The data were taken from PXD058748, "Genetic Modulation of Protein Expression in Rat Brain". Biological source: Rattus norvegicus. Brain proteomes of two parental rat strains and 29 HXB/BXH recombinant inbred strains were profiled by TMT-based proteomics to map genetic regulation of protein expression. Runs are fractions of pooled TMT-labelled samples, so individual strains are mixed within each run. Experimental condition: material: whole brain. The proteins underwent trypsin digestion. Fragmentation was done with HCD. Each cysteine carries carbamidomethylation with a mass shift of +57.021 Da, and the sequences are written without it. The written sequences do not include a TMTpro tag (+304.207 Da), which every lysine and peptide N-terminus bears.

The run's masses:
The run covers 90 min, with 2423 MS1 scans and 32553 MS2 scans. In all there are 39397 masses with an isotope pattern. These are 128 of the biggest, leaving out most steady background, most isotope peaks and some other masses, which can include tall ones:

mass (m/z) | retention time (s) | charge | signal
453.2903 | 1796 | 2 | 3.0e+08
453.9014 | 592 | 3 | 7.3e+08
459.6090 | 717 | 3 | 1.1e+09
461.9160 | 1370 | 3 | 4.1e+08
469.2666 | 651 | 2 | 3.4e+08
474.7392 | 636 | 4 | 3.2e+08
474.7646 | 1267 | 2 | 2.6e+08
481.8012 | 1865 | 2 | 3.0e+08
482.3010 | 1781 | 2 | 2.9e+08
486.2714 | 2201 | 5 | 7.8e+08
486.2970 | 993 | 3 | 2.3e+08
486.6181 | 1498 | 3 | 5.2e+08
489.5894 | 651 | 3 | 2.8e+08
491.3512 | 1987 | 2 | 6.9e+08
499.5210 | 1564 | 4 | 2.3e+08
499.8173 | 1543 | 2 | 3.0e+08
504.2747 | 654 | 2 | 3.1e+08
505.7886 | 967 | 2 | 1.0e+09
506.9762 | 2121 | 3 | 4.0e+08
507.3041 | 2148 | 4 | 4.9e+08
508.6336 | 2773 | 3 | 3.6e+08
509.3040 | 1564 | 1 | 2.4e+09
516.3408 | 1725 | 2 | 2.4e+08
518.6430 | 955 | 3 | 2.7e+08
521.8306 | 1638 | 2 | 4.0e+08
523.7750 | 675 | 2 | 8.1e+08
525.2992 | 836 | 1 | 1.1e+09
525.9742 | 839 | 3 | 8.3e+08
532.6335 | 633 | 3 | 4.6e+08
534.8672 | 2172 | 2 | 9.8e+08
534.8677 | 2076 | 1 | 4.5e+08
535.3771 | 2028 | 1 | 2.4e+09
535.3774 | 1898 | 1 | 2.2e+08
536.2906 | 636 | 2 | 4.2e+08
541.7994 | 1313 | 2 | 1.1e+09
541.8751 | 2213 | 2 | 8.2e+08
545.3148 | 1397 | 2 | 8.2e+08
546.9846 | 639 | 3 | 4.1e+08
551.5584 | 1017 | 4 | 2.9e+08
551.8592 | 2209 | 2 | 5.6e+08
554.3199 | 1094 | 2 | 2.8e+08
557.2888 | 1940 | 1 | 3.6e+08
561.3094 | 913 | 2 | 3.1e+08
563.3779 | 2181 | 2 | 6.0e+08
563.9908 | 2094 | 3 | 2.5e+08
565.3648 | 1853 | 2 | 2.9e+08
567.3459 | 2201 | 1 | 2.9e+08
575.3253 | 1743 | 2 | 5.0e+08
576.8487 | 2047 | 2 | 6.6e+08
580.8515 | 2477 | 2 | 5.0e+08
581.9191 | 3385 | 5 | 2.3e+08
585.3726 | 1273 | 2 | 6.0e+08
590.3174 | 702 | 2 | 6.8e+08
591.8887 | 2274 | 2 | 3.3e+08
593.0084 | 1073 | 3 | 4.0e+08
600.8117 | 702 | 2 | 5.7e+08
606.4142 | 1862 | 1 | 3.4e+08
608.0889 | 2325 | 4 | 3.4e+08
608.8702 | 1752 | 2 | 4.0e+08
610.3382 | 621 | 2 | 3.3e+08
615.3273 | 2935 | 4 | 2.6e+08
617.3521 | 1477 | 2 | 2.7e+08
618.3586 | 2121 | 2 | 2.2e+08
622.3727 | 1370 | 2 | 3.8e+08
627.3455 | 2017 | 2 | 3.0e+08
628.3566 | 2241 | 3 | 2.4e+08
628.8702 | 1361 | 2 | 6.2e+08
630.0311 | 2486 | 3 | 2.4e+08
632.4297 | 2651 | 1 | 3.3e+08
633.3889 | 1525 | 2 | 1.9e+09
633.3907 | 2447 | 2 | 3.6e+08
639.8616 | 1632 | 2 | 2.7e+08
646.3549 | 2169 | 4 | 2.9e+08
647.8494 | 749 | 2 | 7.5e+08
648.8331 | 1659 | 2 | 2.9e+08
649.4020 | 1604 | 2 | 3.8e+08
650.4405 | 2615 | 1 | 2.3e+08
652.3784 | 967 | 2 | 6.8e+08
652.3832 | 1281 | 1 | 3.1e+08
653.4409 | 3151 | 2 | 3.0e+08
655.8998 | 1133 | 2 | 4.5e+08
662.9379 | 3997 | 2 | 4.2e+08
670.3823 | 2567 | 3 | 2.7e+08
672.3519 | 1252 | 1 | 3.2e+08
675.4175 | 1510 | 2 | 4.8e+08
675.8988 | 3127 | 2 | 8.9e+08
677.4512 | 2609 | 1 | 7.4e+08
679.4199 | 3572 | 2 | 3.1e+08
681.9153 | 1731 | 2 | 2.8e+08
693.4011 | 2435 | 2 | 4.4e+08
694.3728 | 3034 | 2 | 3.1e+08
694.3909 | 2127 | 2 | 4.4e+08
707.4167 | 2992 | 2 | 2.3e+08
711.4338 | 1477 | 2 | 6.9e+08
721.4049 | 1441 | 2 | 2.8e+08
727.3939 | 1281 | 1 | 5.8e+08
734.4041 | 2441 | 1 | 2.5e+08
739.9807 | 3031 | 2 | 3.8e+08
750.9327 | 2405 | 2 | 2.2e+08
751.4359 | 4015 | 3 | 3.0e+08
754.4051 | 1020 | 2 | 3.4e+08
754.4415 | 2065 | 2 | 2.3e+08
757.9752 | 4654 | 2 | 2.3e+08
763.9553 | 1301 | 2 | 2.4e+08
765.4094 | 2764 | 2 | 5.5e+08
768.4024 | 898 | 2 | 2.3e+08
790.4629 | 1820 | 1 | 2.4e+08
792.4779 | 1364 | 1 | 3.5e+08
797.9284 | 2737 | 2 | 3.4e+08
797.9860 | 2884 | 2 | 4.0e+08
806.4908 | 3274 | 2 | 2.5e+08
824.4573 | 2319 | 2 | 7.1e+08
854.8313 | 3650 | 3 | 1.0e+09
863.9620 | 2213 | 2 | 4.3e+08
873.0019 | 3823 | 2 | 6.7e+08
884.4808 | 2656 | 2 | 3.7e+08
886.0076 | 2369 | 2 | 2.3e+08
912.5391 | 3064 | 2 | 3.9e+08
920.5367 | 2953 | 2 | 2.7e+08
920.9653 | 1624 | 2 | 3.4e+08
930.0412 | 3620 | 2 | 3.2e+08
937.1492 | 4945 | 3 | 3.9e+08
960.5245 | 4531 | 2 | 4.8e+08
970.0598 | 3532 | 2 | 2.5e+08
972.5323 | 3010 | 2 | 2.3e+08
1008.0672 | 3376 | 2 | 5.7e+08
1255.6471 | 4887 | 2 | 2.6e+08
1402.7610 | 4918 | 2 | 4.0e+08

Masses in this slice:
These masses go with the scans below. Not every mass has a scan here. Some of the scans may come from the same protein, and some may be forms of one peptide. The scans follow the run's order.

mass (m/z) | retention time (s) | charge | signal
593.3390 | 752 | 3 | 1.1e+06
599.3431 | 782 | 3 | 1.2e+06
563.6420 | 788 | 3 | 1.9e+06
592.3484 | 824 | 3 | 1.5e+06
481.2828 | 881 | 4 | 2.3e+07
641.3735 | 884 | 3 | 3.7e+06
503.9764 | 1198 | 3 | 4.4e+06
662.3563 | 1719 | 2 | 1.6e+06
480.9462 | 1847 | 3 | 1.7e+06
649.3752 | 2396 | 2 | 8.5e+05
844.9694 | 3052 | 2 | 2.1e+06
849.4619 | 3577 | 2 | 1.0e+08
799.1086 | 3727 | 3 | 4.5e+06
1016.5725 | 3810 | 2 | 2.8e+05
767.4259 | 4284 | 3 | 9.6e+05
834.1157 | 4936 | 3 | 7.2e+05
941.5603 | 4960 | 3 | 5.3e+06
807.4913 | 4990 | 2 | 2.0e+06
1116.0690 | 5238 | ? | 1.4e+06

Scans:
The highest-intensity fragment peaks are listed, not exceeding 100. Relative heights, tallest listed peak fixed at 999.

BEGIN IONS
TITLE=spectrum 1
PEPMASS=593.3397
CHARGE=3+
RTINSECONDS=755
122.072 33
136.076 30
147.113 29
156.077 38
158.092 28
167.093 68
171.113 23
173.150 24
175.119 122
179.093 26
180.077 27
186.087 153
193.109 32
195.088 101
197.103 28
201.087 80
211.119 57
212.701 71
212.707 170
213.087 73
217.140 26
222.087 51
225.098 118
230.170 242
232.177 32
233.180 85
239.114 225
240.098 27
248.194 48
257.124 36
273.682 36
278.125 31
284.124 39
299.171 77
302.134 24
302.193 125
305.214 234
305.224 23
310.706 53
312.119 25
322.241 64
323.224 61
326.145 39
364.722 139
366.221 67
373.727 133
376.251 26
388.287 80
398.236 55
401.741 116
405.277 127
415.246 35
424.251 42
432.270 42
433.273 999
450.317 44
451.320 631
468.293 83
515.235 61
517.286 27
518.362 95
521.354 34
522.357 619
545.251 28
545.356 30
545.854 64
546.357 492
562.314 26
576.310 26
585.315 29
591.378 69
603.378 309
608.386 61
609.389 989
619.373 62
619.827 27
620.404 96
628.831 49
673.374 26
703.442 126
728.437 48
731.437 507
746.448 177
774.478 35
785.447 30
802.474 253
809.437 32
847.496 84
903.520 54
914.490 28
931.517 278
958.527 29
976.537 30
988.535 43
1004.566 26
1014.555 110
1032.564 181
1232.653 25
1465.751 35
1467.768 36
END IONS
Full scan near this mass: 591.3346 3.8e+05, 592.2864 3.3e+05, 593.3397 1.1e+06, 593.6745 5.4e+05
Suggested sequence: QIGQAETHSAK [99%]
Peak annotations: y1 (451.320), y2 (522.357), y3 (609.389), y4 (746.448), y4 2+ (373.727), y5 (847.496), y5 2+ (424.251), y6 (976.537), y9 (1232.653), y10 2+ (673.374), b1 (433.273), b2 (546.357), b3 (603.378), b4 (731.437), b5 (802.474), b6 (931.517), b7 (1032.564), b8 2+ (585.315), b9 2+ (628.831), y3-H2O (591.378), y4-H2O (728.437), y4-H2O 2+ (364.722), y5-H2O 2+ (415.246), y6-H2O (958.527), b5-NH3 (785.447), b6-NH3 (914.490), b7-H2O (1014.555), b8-H2O 2+ (576.310), b9-H2O 2+ (619.827), a1 (405.277), a2 (518.362), a4 (703.442), a5 (774.478), a6 (903.520), a7 (1004.566), internal-GQ-CO (158.092), internal-IG (171.113), internal-GQ (186.087), internal-HS-CO (197.103), internal-AE (201.087), internal-TH-CO (211.119), internal-HS (225.098), internal-TH (239.114), internal-GQA (257.124), internal-AET-H2O (284.124), internal-IGQ (299.171), internal-AET (302.134), internal-THS (326.145), intact tag (305.214)

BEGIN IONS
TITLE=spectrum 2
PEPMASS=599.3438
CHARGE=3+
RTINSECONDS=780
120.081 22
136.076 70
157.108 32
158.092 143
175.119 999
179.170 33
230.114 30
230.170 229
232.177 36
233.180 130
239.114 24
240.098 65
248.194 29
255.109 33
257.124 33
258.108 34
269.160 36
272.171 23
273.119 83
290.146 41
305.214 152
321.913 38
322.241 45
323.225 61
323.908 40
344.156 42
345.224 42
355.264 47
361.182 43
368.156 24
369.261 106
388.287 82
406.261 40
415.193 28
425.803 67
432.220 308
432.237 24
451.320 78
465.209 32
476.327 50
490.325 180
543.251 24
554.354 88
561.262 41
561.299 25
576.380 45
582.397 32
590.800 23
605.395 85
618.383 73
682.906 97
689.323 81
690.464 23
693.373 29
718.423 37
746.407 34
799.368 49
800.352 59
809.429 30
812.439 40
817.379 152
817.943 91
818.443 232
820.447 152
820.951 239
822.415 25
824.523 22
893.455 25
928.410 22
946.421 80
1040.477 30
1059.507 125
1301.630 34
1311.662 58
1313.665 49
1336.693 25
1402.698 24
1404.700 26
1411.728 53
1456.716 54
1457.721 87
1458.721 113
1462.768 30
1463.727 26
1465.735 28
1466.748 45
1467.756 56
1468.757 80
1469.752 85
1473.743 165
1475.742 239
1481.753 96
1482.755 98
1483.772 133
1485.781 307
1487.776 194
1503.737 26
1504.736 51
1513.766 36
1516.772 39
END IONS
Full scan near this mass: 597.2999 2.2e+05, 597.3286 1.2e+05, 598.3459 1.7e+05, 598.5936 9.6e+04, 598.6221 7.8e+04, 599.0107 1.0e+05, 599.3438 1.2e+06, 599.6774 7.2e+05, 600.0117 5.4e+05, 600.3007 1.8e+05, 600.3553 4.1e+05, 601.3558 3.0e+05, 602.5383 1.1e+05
Suggested sequence: KLEQQEAADR [99%]
Peak annotations: y1 (175.119), y2 (290.146), y3 (361.182), y4 (432.220), y5 (561.262), y6 (689.323), y7 (817.379), y8 (946.421), y9 (1059.507), b1 2+ (369.261), b2 2+ (425.803), b3 2+ (490.325), b4 2+ (554.354), b5 2+ (618.383), b6 2+ (682.906), b7 2+ (718.423), y1-H2O (157.108), y1-NH3 (158.092), y2-NH3 (273.119), y3-NH3 (344.156), y4-NH3 (415.193), y5-H2O (543.251), y7-H2O (799.368), y7-NH3 (800.352), y8-H2O (928.410), internal-AAD (258.108), intact tag (305.214)

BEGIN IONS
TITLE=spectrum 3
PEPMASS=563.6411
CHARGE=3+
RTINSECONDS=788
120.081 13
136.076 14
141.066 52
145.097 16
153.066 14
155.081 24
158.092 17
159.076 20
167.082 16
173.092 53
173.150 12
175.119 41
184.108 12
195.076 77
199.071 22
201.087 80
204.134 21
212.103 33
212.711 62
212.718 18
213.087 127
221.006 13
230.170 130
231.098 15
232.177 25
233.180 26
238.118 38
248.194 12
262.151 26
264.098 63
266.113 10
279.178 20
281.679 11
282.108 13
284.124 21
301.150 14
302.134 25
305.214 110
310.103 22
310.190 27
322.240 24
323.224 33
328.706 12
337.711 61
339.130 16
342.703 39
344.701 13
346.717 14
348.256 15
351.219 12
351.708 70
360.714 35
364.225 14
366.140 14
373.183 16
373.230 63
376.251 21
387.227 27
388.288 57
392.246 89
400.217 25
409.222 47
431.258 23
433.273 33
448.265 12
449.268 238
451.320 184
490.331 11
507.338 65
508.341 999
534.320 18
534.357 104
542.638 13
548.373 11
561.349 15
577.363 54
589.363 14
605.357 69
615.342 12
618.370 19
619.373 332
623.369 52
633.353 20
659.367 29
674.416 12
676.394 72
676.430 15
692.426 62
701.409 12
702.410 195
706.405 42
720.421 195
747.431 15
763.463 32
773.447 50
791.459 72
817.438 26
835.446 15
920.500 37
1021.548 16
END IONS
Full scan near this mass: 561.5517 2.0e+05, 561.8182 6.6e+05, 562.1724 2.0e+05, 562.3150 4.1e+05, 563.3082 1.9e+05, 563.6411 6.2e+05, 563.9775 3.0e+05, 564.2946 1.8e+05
Suggested sequence: SGLGTAEM[Oxidation]NGK [99%]
Peak annotations: y1 (451.320), y2 (508.341), b1 (392.246), b2 (449.268), b4 (619.373), b5 (720.421), b6 (791.459), b7 (920.500), y2-H2O (490.331), y3-NH3 (605.357), b2-H2O (431.258), b5-H2O (702.410), b6-H2O (773.447), a3 (534.357), a5 (692.426), a6 (763.463), internal-GT-H2O (141.066), internal-TA-CO (145.097), internal-TA-H2O (155.081), internal-GT (159.076), internal-TA (173.092), internal-AE (201.087), internal-TAE-H2O (284.124), internal-TAE (302.134), intact tag (305.214)

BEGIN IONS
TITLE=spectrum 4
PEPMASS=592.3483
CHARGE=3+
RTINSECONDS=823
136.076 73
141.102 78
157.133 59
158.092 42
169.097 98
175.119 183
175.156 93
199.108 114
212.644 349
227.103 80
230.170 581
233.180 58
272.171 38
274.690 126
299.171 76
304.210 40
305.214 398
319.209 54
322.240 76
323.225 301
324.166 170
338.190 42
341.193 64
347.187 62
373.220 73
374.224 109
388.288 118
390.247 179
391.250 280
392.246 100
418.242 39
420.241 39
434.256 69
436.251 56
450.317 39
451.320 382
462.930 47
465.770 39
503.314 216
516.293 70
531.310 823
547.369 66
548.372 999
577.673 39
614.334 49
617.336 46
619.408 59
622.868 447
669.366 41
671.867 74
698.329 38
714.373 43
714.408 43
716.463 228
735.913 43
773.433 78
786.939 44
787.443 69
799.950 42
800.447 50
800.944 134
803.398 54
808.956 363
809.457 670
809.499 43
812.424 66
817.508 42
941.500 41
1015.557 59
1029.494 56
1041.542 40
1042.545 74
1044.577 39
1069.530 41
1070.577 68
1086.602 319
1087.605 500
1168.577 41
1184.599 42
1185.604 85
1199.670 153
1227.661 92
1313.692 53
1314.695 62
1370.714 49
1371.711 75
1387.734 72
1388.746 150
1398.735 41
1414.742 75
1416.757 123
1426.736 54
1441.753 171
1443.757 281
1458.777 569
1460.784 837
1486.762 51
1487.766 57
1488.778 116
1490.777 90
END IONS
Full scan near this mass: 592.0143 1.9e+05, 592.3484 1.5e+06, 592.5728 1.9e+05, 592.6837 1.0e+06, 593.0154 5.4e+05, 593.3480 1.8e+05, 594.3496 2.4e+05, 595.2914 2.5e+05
Suggested sequence: PEPSRSTPAPK [99%]
Peak annotations: y1 (451.320), y2 (548.372), y2 2+ (274.690), y3 (619.408), y4 (716.463), y5 (817.508), y9 2+ (622.868), b2 (531.310), b5 2+ (436.251), b9 (1227.661), b9 2+ (614.334), b6-NH3 (941.500), b7-NH3 (1042.545), a2 (503.314), a9 (1199.670), internal-PSR (341.193), intact tag (305.214)

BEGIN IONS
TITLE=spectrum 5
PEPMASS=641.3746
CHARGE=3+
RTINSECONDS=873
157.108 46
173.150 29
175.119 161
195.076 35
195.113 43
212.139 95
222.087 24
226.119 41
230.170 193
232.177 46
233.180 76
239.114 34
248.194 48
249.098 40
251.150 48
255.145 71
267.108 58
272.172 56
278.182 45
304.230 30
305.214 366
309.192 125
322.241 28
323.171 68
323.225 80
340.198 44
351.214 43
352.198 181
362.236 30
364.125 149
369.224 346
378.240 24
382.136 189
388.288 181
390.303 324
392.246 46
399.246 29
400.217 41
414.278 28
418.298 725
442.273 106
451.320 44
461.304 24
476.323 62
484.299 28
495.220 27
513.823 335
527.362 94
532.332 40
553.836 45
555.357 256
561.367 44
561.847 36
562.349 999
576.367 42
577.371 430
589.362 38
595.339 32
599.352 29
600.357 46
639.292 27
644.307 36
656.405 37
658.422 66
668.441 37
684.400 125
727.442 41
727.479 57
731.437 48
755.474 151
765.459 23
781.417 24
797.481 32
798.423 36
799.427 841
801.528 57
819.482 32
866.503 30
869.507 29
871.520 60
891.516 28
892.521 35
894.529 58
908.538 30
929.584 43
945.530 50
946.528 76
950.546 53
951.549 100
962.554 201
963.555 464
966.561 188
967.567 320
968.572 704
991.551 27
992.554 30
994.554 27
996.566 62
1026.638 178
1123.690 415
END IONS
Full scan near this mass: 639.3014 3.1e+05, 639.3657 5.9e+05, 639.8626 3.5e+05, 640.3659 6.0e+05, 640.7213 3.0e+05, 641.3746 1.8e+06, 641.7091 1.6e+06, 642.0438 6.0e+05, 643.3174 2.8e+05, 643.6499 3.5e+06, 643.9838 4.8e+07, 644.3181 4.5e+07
Suggested sequence: LHEDPPQKPPR [99%]
Peak annotations: y1 (175.119), y2 (272.172), y3 (369.224), y4 (801.528), y5 (929.584), y6 (1026.638), y6 2+ (513.823), y7 (1123.690), y7 2+ (562.349), b1 (418.298), b2 (555.357), b2 2+ (278.182), b3 (684.400), b4 (799.427), b4 2+ (400.217), y1-H2O (157.108), y2-NH3 (255.145), y3-H2O (351.214), y3-NH3 (352.198), y7-NH3 2+ (553.836), b4-H2O (781.417), a1 (390.303), a2 (527.362), a3 (656.405), internal-PP (195.113), internal-PQ (226.119), internal-HE-CO (239.114), internal-HE-H2O (249.098), internal-HE (267.108), internal-PPQ (323.171), internal-HED-H2O (364.125), internal-HED (382.136), internal-QK (561.367), internal-PQK (658.422), internal-PPQK (755.474), intact tag (305.214)

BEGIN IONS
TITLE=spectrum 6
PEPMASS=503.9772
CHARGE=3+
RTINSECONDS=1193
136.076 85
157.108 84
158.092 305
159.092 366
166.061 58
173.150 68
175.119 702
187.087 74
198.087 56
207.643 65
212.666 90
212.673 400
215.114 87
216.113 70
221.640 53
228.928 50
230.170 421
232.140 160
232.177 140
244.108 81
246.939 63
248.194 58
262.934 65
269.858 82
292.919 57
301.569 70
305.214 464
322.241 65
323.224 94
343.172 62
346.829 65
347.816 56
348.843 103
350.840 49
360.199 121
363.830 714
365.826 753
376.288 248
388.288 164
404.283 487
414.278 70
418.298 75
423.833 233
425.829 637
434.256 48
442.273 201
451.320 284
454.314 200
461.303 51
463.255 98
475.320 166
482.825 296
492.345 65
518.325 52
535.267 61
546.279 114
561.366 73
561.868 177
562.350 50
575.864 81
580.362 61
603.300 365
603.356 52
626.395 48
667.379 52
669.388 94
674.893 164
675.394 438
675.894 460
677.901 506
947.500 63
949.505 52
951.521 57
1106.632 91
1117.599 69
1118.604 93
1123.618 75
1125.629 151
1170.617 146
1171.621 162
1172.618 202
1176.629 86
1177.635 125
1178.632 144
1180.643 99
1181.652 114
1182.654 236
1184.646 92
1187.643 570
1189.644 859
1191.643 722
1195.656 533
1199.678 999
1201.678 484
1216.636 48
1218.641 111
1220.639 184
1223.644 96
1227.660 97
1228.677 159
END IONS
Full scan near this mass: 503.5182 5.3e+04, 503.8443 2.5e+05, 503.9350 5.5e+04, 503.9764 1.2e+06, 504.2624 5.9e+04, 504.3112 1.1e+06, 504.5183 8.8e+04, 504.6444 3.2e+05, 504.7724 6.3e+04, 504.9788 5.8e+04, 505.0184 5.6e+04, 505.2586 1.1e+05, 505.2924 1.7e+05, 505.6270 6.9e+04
Suggested sequence: VAKGWQGR [99%]
Peak annotations: y1 (175.119), y2 (232.140), y3 (360.199), y4 (546.279), y5 (603.300), y7 (1106.632), b1 (404.283), b2 (475.320), b3 2+ (454.314), b4 2+ (482.825), b5 2+ (575.864), y1-H2O (157.108), y1-NH3 (158.092), y2-NH3 (215.114), y3-NH3 (343.172), a1 (376.288), immonium W (159.092), intact tag (305.214)

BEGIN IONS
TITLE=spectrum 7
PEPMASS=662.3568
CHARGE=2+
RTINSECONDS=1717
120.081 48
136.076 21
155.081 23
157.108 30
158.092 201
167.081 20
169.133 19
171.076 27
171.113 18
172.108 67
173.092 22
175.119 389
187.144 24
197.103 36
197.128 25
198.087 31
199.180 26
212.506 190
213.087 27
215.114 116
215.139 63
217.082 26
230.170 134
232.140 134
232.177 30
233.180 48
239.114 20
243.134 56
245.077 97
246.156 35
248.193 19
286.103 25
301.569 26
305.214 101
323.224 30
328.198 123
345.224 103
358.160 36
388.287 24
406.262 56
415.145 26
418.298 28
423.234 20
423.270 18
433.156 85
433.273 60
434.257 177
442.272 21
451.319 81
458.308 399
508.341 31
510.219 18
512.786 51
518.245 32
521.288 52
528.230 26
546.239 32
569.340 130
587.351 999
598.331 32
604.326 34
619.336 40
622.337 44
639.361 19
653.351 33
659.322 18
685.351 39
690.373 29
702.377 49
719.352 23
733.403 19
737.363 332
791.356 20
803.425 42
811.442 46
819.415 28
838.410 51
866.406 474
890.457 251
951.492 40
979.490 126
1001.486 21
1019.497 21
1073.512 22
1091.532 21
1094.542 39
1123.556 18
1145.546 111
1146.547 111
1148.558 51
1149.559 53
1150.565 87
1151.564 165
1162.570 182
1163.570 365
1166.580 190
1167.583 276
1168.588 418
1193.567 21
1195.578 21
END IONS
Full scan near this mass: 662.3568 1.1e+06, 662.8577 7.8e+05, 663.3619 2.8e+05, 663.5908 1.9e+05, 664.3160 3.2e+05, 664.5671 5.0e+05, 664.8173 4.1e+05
Suggested sequence: ESTDEILGR [99%]
Peak annotations: y1 (175.119), y2 (232.140), y3 (345.224), y4 (458.308), y5 (587.351), y6 (702.377), y7 (803.425), y8 (890.457), b1 (434.257), b2 (521.288), b3 (622.337), b4 (737.363), b5 (866.406), b6 (979.490), y1-H2O (157.108), y1-NH3 (158.092), y2-NH3 (215.114), y3-NH3 (328.198), y5-H2O (569.340), y6-NH3 (685.351), b3-H2O (604.326), b4-H2O (719.352), a1 (406.262), a5 (838.410), a6 (951.492), precursor-H2O 2+ (653.351), internal-LG (171.113), internal-EI-CO (215.139), internal-TD (217.082), internal-EI (243.134), internal-DE (245.077), internal-DEI (358.160), internal-STDE (433.156), intact tag (305.214)

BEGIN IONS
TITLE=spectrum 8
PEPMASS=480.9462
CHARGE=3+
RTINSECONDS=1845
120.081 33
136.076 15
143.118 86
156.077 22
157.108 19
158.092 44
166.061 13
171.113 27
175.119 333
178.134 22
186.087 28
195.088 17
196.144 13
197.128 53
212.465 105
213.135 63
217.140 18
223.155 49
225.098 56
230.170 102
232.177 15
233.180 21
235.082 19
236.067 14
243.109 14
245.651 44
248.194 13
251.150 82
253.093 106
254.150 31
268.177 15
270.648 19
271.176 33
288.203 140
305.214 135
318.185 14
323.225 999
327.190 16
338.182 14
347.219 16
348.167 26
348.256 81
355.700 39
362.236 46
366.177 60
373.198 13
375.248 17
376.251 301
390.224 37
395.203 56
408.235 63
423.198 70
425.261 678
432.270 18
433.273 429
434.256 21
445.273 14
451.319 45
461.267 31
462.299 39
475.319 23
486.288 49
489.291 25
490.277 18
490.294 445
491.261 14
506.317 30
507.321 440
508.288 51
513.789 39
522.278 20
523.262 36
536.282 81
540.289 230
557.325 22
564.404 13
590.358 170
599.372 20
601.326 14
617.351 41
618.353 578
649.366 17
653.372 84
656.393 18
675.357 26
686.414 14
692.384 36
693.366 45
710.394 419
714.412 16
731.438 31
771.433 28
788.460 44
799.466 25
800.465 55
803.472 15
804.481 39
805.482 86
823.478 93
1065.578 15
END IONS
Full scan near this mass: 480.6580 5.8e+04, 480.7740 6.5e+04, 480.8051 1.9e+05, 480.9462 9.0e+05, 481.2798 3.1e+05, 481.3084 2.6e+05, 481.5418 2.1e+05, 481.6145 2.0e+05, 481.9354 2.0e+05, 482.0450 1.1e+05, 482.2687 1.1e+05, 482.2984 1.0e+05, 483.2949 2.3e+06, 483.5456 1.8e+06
Suggested sequence: AGGQLGLDHLR [99%]
Peak annotations: y1 (175.119), y2 (288.203), y3 (425.261), y3 2+ (213.135), y4 (540.289), y4 2+ (270.648), y5 (653.372), y5 2+ (327.190), y6 (710.394), y6 2+ (355.700), y7 (823.478), y10 (1065.578), b1 (376.251), b2 (433.273), b3 (490.294), b4 (618.353), b5 (731.438), b6 (788.460), y1-H2O (157.108), y1-NH3 (158.092), y2-NH3 (271.176), y3-NH3 (408.235), y4-H2O (522.278), y4-NH3 (523.262), y5-H2O 2+ (318.185), y6-H2O (692.384), y6-NH3 (693.366), b4-NH3 (601.326), b5-NH3 (714.412), b6-NH3 (771.433), a1 (348.256), a3 (462.299), a4 (590.358), internal-LG-CO (143.118), internal-LG (171.113), internal-GQ (186.087), internal-HL-CO (223.155), internal-DH-CO (225.098), internal-GGQ (243.109), internal-HL (251.150), internal-DH (253.093), internal-LDH (366.177), internal-GLDH (423.198), intact tag (305.214)

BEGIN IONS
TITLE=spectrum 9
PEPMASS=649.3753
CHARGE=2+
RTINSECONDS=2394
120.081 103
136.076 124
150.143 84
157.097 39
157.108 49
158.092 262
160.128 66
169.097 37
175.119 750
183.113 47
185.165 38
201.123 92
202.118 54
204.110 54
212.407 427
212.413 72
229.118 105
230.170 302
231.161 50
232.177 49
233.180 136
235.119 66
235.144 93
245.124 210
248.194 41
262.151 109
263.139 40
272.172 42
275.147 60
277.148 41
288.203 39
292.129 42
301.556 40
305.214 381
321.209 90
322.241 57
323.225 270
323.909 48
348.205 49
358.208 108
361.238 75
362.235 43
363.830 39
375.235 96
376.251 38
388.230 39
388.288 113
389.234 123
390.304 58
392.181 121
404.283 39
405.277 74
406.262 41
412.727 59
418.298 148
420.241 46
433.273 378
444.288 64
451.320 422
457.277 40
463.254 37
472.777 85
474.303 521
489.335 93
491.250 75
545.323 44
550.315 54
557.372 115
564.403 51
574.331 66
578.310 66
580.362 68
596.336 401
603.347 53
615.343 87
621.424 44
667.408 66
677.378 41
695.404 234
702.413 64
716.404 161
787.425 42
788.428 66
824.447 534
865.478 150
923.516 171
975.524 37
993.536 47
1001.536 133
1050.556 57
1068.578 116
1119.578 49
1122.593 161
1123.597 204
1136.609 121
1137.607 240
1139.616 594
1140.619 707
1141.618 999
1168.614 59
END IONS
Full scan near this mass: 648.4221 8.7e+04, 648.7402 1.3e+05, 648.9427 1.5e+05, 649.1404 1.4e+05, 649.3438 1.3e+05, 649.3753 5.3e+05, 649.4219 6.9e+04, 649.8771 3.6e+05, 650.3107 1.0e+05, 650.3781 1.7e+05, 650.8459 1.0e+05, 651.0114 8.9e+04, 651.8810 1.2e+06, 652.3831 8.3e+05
Suggested sequence: QYVEVLSR [99%]
Peak annotations: y1 (175.119), y2 (262.151), y3 (375.235), y4 (474.303), y5 (603.347), y6 (702.413), y7 (865.478), b1 (433.273), b2 (596.336), b3 (695.404), b4 (824.447), b5 (923.516), y1-H2O (157.108), y1-NH3 (158.092), y2-NH3 (245.124), y3-NH3 (358.208), y4-NH3 (457.277), a1 (405.277), a3 (667.408), internal-YVE (392.181), internal-YVEV (491.250), immonium Y (136.076), intact tag (305.214)

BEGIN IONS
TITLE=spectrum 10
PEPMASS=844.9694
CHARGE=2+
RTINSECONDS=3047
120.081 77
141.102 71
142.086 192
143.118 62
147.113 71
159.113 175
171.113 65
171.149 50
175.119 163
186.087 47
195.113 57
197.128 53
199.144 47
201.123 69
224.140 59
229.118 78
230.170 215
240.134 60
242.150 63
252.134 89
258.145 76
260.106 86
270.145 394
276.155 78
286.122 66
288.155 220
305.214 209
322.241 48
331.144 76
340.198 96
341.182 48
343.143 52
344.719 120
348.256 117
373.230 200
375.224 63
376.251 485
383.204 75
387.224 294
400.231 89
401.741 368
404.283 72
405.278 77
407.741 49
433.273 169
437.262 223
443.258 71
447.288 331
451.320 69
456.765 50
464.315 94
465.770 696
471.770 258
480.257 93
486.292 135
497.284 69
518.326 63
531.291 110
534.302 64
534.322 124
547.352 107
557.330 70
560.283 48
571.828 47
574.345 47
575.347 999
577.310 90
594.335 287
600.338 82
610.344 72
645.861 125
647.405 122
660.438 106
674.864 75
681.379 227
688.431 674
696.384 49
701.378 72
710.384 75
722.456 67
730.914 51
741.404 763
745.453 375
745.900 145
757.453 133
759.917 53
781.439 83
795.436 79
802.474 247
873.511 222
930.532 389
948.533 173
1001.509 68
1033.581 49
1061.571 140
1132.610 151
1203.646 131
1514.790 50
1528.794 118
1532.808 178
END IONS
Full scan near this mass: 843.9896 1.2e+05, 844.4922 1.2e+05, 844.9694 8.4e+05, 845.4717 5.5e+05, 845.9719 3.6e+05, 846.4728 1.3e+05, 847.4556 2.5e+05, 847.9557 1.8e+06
Suggested sequence: QTLVSDFPPPAGR [99%]
Peak annotations: y1 (175.119), y4 (400.231), y5 (497.284), y6 (594.335), y7 (741.404), b1 (433.273), b2 (534.322), b3 (647.405), b6 (948.533), y4-NH3 (383.204), y5-NH3 (480.257), y6-NH3 (577.310), a1 (405.278), immonium F (120.081), intact tag (305.214)

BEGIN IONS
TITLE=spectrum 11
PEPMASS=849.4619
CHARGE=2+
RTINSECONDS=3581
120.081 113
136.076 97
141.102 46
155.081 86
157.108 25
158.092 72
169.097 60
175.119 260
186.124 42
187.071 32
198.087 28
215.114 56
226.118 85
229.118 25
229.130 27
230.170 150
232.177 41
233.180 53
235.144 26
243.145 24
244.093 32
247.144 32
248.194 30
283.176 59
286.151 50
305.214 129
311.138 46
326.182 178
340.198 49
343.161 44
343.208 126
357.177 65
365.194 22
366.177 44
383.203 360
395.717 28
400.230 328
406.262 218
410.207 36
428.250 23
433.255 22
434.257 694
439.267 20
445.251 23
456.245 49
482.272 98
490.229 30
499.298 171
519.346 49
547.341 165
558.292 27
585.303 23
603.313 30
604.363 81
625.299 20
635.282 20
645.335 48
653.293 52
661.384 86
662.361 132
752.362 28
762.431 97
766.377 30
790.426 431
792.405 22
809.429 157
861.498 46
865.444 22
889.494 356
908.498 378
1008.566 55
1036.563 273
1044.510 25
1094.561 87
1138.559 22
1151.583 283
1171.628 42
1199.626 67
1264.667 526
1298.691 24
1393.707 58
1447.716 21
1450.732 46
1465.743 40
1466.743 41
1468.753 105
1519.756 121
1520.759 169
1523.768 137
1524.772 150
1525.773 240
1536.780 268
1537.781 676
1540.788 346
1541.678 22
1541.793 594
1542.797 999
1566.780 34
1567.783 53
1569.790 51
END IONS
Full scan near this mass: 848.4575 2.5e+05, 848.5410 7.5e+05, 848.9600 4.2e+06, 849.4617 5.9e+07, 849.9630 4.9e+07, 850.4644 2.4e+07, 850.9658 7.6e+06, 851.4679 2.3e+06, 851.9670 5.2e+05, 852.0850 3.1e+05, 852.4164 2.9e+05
Suggested sequence: ELGGEVFYVGPAR [99%]
Peak annotations: y1 (175.119), y3 (343.208), y4 (400.230), y5 (499.298), y6 (662.361), y7 (809.429), y8 (908.498), y10 (1094.561), y11 (1151.583), y12 (1264.667), b1 (434.257), b2 (547.341), b3 (604.363), b4 (661.384), b5 (790.426), b6 (889.494), b7 (1036.563), b8 (1199.626), b9 (1298.691), y1-H2O (157.108), y1-NH3 (158.092), y2-NH3 (229.130), y3-NH3 (326.182), y4-NH3 (383.203), y5-NH3 (482.272), y6-NH3 (645.335), y7-NH3 (792.405), a1 (406.262), a2 (519.346), a5 (762.431), a6 (861.498), a7 (1008.566), a8 (1171.628), internal-PA-CO (141.102), internal-GP (155.081), internal-PA (169.097), internal-GE (187.071), internal-GPA (226.118), internal-EV (229.118), internal-GGE (244.093), internal-VF (247.144), internal-FY (311.138), internal-GGEV (343.161), internal-LGGE (357.177), internal-VFY (410.207), immonium F (120.081), immonium Y (136.076), intact tag (305.214)

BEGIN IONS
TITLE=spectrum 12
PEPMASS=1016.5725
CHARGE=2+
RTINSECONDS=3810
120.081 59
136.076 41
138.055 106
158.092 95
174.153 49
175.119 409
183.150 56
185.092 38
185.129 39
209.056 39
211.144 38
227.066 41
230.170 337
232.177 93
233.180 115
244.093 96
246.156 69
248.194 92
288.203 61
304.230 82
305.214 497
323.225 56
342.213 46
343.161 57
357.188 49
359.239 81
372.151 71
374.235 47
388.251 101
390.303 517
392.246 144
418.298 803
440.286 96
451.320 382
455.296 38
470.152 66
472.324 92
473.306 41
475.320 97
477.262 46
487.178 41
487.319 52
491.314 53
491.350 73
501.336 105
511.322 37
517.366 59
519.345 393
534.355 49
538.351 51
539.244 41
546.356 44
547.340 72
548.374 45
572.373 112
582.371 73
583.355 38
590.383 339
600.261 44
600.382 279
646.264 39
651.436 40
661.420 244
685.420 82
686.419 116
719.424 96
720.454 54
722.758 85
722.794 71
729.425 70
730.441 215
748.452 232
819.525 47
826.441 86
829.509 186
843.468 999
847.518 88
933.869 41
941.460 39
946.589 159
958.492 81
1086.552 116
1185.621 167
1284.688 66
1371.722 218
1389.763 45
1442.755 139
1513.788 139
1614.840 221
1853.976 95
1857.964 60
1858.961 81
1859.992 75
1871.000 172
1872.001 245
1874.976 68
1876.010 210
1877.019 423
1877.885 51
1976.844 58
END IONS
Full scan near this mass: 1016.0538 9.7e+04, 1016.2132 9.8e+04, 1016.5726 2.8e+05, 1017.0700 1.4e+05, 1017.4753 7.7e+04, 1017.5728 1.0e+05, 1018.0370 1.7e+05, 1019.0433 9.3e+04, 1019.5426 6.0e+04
Suggested sequence: LTAASVVQDNEQLALR [99%]
Peak annotations: y1 (175.119), y2 (288.203), y3 (359.239), y4 (472.324), y5 (600.382), y6 (729.425), y7 (843.468), y8 (958.492), y9 (1086.552), y10 (1185.621), y11 (1284.688), y12 (1371.722), y13 (1442.755), y14 (1513.788), y15 (1614.840), b1 (418.298), b2 (519.345), b3 (590.383), b4 (661.420), b5 (748.452), b6 (847.518), b7 (946.589), y1-NH3 (158.092), y3-NH3 (342.213), y4-NH3 (455.296), y5-NH3 (583.355), y7-NH3 (826.441), y8-NH3 (941.460), b2-H2O (501.336), b3-H2O (572.373), b5-H2O (730.441), b6-H2O (829.509), a1 (390.303), a2 (491.350), a5 (720.454), a6 (819.525), internal-LA (185.129), internal-QD (244.093), internal-VQD (343.161), internal-NEQ (372.151), internal-QDNE (487.178), intact tag (305.214)

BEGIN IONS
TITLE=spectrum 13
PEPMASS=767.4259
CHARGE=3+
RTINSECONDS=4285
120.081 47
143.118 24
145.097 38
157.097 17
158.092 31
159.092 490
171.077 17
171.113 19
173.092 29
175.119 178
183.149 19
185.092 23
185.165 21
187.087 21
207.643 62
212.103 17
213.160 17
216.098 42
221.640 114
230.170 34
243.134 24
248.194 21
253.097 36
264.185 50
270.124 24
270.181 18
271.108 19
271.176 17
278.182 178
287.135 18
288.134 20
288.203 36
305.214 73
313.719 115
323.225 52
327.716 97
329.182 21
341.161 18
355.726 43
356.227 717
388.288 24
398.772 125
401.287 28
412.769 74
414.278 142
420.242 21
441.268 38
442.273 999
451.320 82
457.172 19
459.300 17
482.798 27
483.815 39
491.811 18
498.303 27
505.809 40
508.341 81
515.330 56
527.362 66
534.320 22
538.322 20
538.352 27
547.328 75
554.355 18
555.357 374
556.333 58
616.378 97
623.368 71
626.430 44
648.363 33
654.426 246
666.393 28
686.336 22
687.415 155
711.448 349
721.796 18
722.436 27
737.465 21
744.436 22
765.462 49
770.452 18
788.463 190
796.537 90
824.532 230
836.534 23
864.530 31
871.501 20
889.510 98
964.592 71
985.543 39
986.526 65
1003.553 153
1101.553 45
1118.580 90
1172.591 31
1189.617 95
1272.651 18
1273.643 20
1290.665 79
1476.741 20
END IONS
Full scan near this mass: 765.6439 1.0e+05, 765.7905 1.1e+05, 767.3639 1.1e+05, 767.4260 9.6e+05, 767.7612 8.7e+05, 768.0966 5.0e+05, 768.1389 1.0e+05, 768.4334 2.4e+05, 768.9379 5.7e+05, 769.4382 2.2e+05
Suggested sequence: HLVGLWTADNTTATNLLR [99%]
Peak annotations: y1 (175.119), y2 (288.203), y3 (401.287), y4 (515.330), y5 (616.378), y6 (687.415), y7 (788.463), y8 (889.510), y9 (1003.553), y10 (1118.580), y11 (1189.617), y12 (1290.665), y13 (1476.741), b1 (442.273), b1 2+ (221.640), b2 (555.357), b2 2+ (278.182), b3 (654.426), b3 2+ (327.716), b4 (711.448), b4 2+ (356.227), b5 (824.532), b5 2+ (412.769), b6 2+ (505.809), b7 2+ (556.333), y1-NH3 (158.092), y2-NH3 (271.176), y4-NH3 (498.303), y7-H2O (770.452), y8-H2O (871.501), y9-H2O (985.543), y9-NH3 (986.526), y10-NH3 (1101.553), y11-NH3 (1172.591), y12-H2O (1272.651), y12-NH3 (1273.643), b7-H2O 2+ (547.328), a1 (414.278), a2 (527.362), a3 (626.430), a5 (796.537), internal-GL-CO (143.118), internal-TA-CO (145.097), internal-VG (157.097), internal-GL (171.113), internal-TA (173.092), internal-LV-CO (185.165), internal-LV (213.160), internal-NT (216.098), internal-WT-H2O (270.124), internal-LVG (270.181), internal-ATN (287.135), internal-WT (288.134), internal-TNL (329.182), immonium W (159.092), intact tag (305.214)

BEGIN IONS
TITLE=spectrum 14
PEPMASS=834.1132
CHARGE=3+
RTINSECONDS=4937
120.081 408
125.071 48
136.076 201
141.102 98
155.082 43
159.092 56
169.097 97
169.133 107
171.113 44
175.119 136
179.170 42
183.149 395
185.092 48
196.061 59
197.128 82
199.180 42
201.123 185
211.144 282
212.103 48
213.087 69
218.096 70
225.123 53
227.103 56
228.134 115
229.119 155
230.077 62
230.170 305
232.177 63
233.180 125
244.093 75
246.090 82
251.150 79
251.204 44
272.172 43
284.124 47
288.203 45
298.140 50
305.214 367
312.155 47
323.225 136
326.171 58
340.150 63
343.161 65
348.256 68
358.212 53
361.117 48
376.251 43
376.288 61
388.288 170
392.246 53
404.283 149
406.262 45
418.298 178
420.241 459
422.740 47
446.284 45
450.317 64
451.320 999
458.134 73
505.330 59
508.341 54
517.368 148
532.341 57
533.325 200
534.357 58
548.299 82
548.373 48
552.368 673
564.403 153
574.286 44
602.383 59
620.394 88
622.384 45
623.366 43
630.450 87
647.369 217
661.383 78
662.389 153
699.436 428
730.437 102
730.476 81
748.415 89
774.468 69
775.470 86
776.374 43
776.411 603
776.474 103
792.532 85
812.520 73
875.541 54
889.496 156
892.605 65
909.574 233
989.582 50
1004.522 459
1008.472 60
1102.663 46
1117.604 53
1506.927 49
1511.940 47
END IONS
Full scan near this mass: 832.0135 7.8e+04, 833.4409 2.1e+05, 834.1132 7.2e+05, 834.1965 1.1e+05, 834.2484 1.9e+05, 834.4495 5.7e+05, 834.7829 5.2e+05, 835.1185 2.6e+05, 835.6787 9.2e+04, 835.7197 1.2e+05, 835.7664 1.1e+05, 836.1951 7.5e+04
Suggested sequence: DINEIDINMNDPLFTK [99%]
Peak annotations: y1 (451.320), y2 (552.368), y3 (699.436), y4 (812.520), y5 (909.574), b1 (420.241), b2 (533.325), b3 (647.369), b4 (776.411), b5 (889.496), b6 (1004.522), b7 (1117.604), y2-H2O (534.357), y5-H2O 2+ (446.284), a1 (392.246), a2 (505.330), a4 (748.415), internal-PL-CO (183.149), internal-DP-CO (185.092), internal-ID-CO (201.123), internal-PL (211.144), internal-DP (213.087), internal-NM-CO (218.096), internal-IN (228.134), internal-ID (229.119), internal-ND (230.077), internal-NE (244.093), internal-NM (246.090), internal-DPL (326.171), internal-DIN (343.161), internal-PLF (358.212), internal-MND (361.117), immonium F (120.081), intact tag (305.214)

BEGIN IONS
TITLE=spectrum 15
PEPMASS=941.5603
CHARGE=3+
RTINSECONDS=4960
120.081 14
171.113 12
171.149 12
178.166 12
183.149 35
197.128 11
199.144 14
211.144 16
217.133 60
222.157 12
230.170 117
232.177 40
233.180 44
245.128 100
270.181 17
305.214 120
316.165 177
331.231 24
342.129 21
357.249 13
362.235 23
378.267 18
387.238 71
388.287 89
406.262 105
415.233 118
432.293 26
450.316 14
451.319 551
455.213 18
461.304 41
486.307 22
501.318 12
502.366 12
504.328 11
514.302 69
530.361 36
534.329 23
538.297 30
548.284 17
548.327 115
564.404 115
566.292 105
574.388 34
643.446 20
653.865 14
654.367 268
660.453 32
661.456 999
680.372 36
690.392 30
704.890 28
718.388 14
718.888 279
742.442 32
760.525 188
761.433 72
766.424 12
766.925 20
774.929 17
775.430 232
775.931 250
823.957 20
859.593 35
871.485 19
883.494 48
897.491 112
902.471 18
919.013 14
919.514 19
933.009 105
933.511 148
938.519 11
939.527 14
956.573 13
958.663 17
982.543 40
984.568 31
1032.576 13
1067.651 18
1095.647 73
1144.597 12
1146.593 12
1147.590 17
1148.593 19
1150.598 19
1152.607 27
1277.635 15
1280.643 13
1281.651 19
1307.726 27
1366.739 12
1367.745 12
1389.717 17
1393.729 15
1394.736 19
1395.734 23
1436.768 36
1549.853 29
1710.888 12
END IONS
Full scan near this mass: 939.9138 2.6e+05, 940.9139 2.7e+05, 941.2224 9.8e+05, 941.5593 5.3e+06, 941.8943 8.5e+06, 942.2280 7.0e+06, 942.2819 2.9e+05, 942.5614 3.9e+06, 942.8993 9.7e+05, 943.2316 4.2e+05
Suggested sequence: TCPKPDELPFAVVVPLK [99%]
Peak annotations: y1 (451.319), y2 (564.404), y3 (661.456), y3 2+ (331.231), y4 (760.525), y5 (859.593), y6 (958.663), b1 (406.262), b2 (566.292), b4 (1095.647), b4 2+ (548.327), b6 (1307.726), b6 2+ (654.367), b7 (1436.768), b7 2+ (718.888), b8 (1549.853), b8 2+ (775.430), b9 2+ (823.957), b10 2+ (897.491), b11 2+ (933.009), b12 2+ (982.543), y3-H2O (643.446), b2-H2O (548.284), b8-H2O 2+ (766.424), a1 (378.267), a2 (538.297), a4 (1067.651), internal-AV (171.113), internal-VV-CO (171.149), internal-LP-CO (183.149), internal-VP (197.128), internal-VV (199.144), internal-LP (211.144), internal-PF-CO (217.133), internal-PF (245.128), internal-AVV (270.181), internal-PFA (316.165), internal-PDE (342.129), internal-PFAV (415.233), internal-PDEL (455.213), internal-PK-CO (502.366), internal-PFAVV (514.302), internal-PK (530.361), internal-CPK (690.392), internal-PKPD (742.442), internal-PKPDE (871.485), internal-PKPDEL (984.568), immonium F (120.081), intact tag (305.214), b8-H2O 2+ isotope (766.925), b8 2+ isotope (775.931), b11 2+ isotope (933.511)

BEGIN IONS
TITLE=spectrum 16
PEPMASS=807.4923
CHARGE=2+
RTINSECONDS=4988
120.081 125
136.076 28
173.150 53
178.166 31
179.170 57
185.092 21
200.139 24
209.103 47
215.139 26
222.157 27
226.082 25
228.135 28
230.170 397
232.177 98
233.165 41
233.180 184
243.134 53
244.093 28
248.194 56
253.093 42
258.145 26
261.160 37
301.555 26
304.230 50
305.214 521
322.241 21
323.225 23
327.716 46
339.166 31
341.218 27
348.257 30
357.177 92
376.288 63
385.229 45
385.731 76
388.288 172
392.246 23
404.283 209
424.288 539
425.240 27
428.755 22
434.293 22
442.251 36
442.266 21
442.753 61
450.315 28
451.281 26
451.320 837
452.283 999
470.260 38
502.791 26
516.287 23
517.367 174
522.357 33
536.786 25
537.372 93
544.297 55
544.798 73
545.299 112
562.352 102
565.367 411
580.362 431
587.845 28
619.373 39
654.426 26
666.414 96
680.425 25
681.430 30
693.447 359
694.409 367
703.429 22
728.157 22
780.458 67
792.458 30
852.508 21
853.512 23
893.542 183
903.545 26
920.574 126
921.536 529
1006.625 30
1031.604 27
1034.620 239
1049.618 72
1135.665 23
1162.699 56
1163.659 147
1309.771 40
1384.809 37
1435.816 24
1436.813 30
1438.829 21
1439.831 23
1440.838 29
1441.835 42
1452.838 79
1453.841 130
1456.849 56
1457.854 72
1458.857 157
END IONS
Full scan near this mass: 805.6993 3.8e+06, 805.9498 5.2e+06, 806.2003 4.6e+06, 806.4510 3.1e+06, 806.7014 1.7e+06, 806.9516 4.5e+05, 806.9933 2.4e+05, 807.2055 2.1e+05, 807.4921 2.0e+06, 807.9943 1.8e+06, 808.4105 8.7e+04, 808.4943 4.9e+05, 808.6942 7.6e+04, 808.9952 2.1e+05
Suggested sequence: FLENLLEK [95%]
Peak annotations: y1 (451.320), y2 (580.362), y3 (693.447), y5 (920.574), y6 (1049.618), y7 (1162.699), b1 (452.283), b2 (565.367), b3 (694.409), b5 (921.536), b6 (1034.620), b7 (1163.659), y1-NH3 (434.293), y2-H2O (562.352), y5-NH3 (903.545), y6-H2O (1031.604), a1 (424.288), a2 (537.372), a3 (666.414), a5 (893.542), a6 (1006.625), a7 (1135.665), internal-NL-CO (200.139), internal-LE-CO (215.139), internal-EN-H2O (226.082), internal-NL (228.135), internal-LE (243.134), internal-EN (244.093), internal-LEN-H2O (339.166), internal-NLL (341.218), internal-LEN (357.177), internal-LENL (470.260), immonium F (120.081), intact tag (305.214)

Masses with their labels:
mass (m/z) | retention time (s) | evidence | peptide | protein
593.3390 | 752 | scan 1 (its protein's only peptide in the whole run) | QIGQAETHSAK | Magi3 (rests on one peptide)
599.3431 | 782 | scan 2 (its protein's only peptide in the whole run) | KLEQQEAADR | Lrrc45 (rests on one peptide)
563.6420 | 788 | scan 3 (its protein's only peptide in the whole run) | SGLGTAEM[Oxidation]NGK | Ivns1abp (rests on one peptide)
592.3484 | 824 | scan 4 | PEPSRSTPAPK | Hist3h2ba
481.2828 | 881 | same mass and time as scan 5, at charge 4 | LHEDPPQKPPR | Anks1b
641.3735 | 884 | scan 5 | LHEDPPQKPPR | Anks1b
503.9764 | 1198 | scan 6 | VAKGWQGR | Ncan
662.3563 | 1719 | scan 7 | ESTDEILGR | Rab3gap1
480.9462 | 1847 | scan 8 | AGGQLGLDHLR | Rab3gap1
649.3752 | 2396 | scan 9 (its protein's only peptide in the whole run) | QYVEVLSR | Sacs (rests on one peptide)
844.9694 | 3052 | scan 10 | QTLVSDFPPPAGR | Rab3gap1
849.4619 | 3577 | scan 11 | ELGGEVFYVGPAR | Ncan
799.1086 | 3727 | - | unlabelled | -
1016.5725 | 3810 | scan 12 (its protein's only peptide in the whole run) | LTAASVVQDNEQLALR | Vwa5b2 (rests on one peptide)
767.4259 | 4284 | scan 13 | HLVGLWTADNTTATNLLR | Dnajc13
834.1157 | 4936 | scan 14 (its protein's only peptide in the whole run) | DINEIDINMNDPLFTK | Pcsk2 (rests on one peptide)
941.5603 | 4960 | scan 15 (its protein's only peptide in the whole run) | TCPKPDELPFAVVVPLK | Apoh (rests on one peptide)
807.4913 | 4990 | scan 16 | FLENLLEK | Dnajc13
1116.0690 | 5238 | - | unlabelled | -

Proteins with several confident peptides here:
- Scans 6 and 11: 2 peptides of Neurocan core protein (Ncan, P55067). These scans cover residues 102-109 and 256-268 of its 1257 residues.
- Scans 7, 8 and 10: 3 peptides of Rab3 GTPase-activating protein catalytic subunit (Fragments) (Rab3gap1, P69735). These scans cover residues 134-142, 346-356 and 719-731 of its 775 residues.
- Scans 13 and 16: 2 peptides of DnaJ heat shock protein family (Hsp40) member C13 (Dnajc13, A0A8I6AFJ7). These scans cover residues 507-514 and 636-653 of its 2251 residues.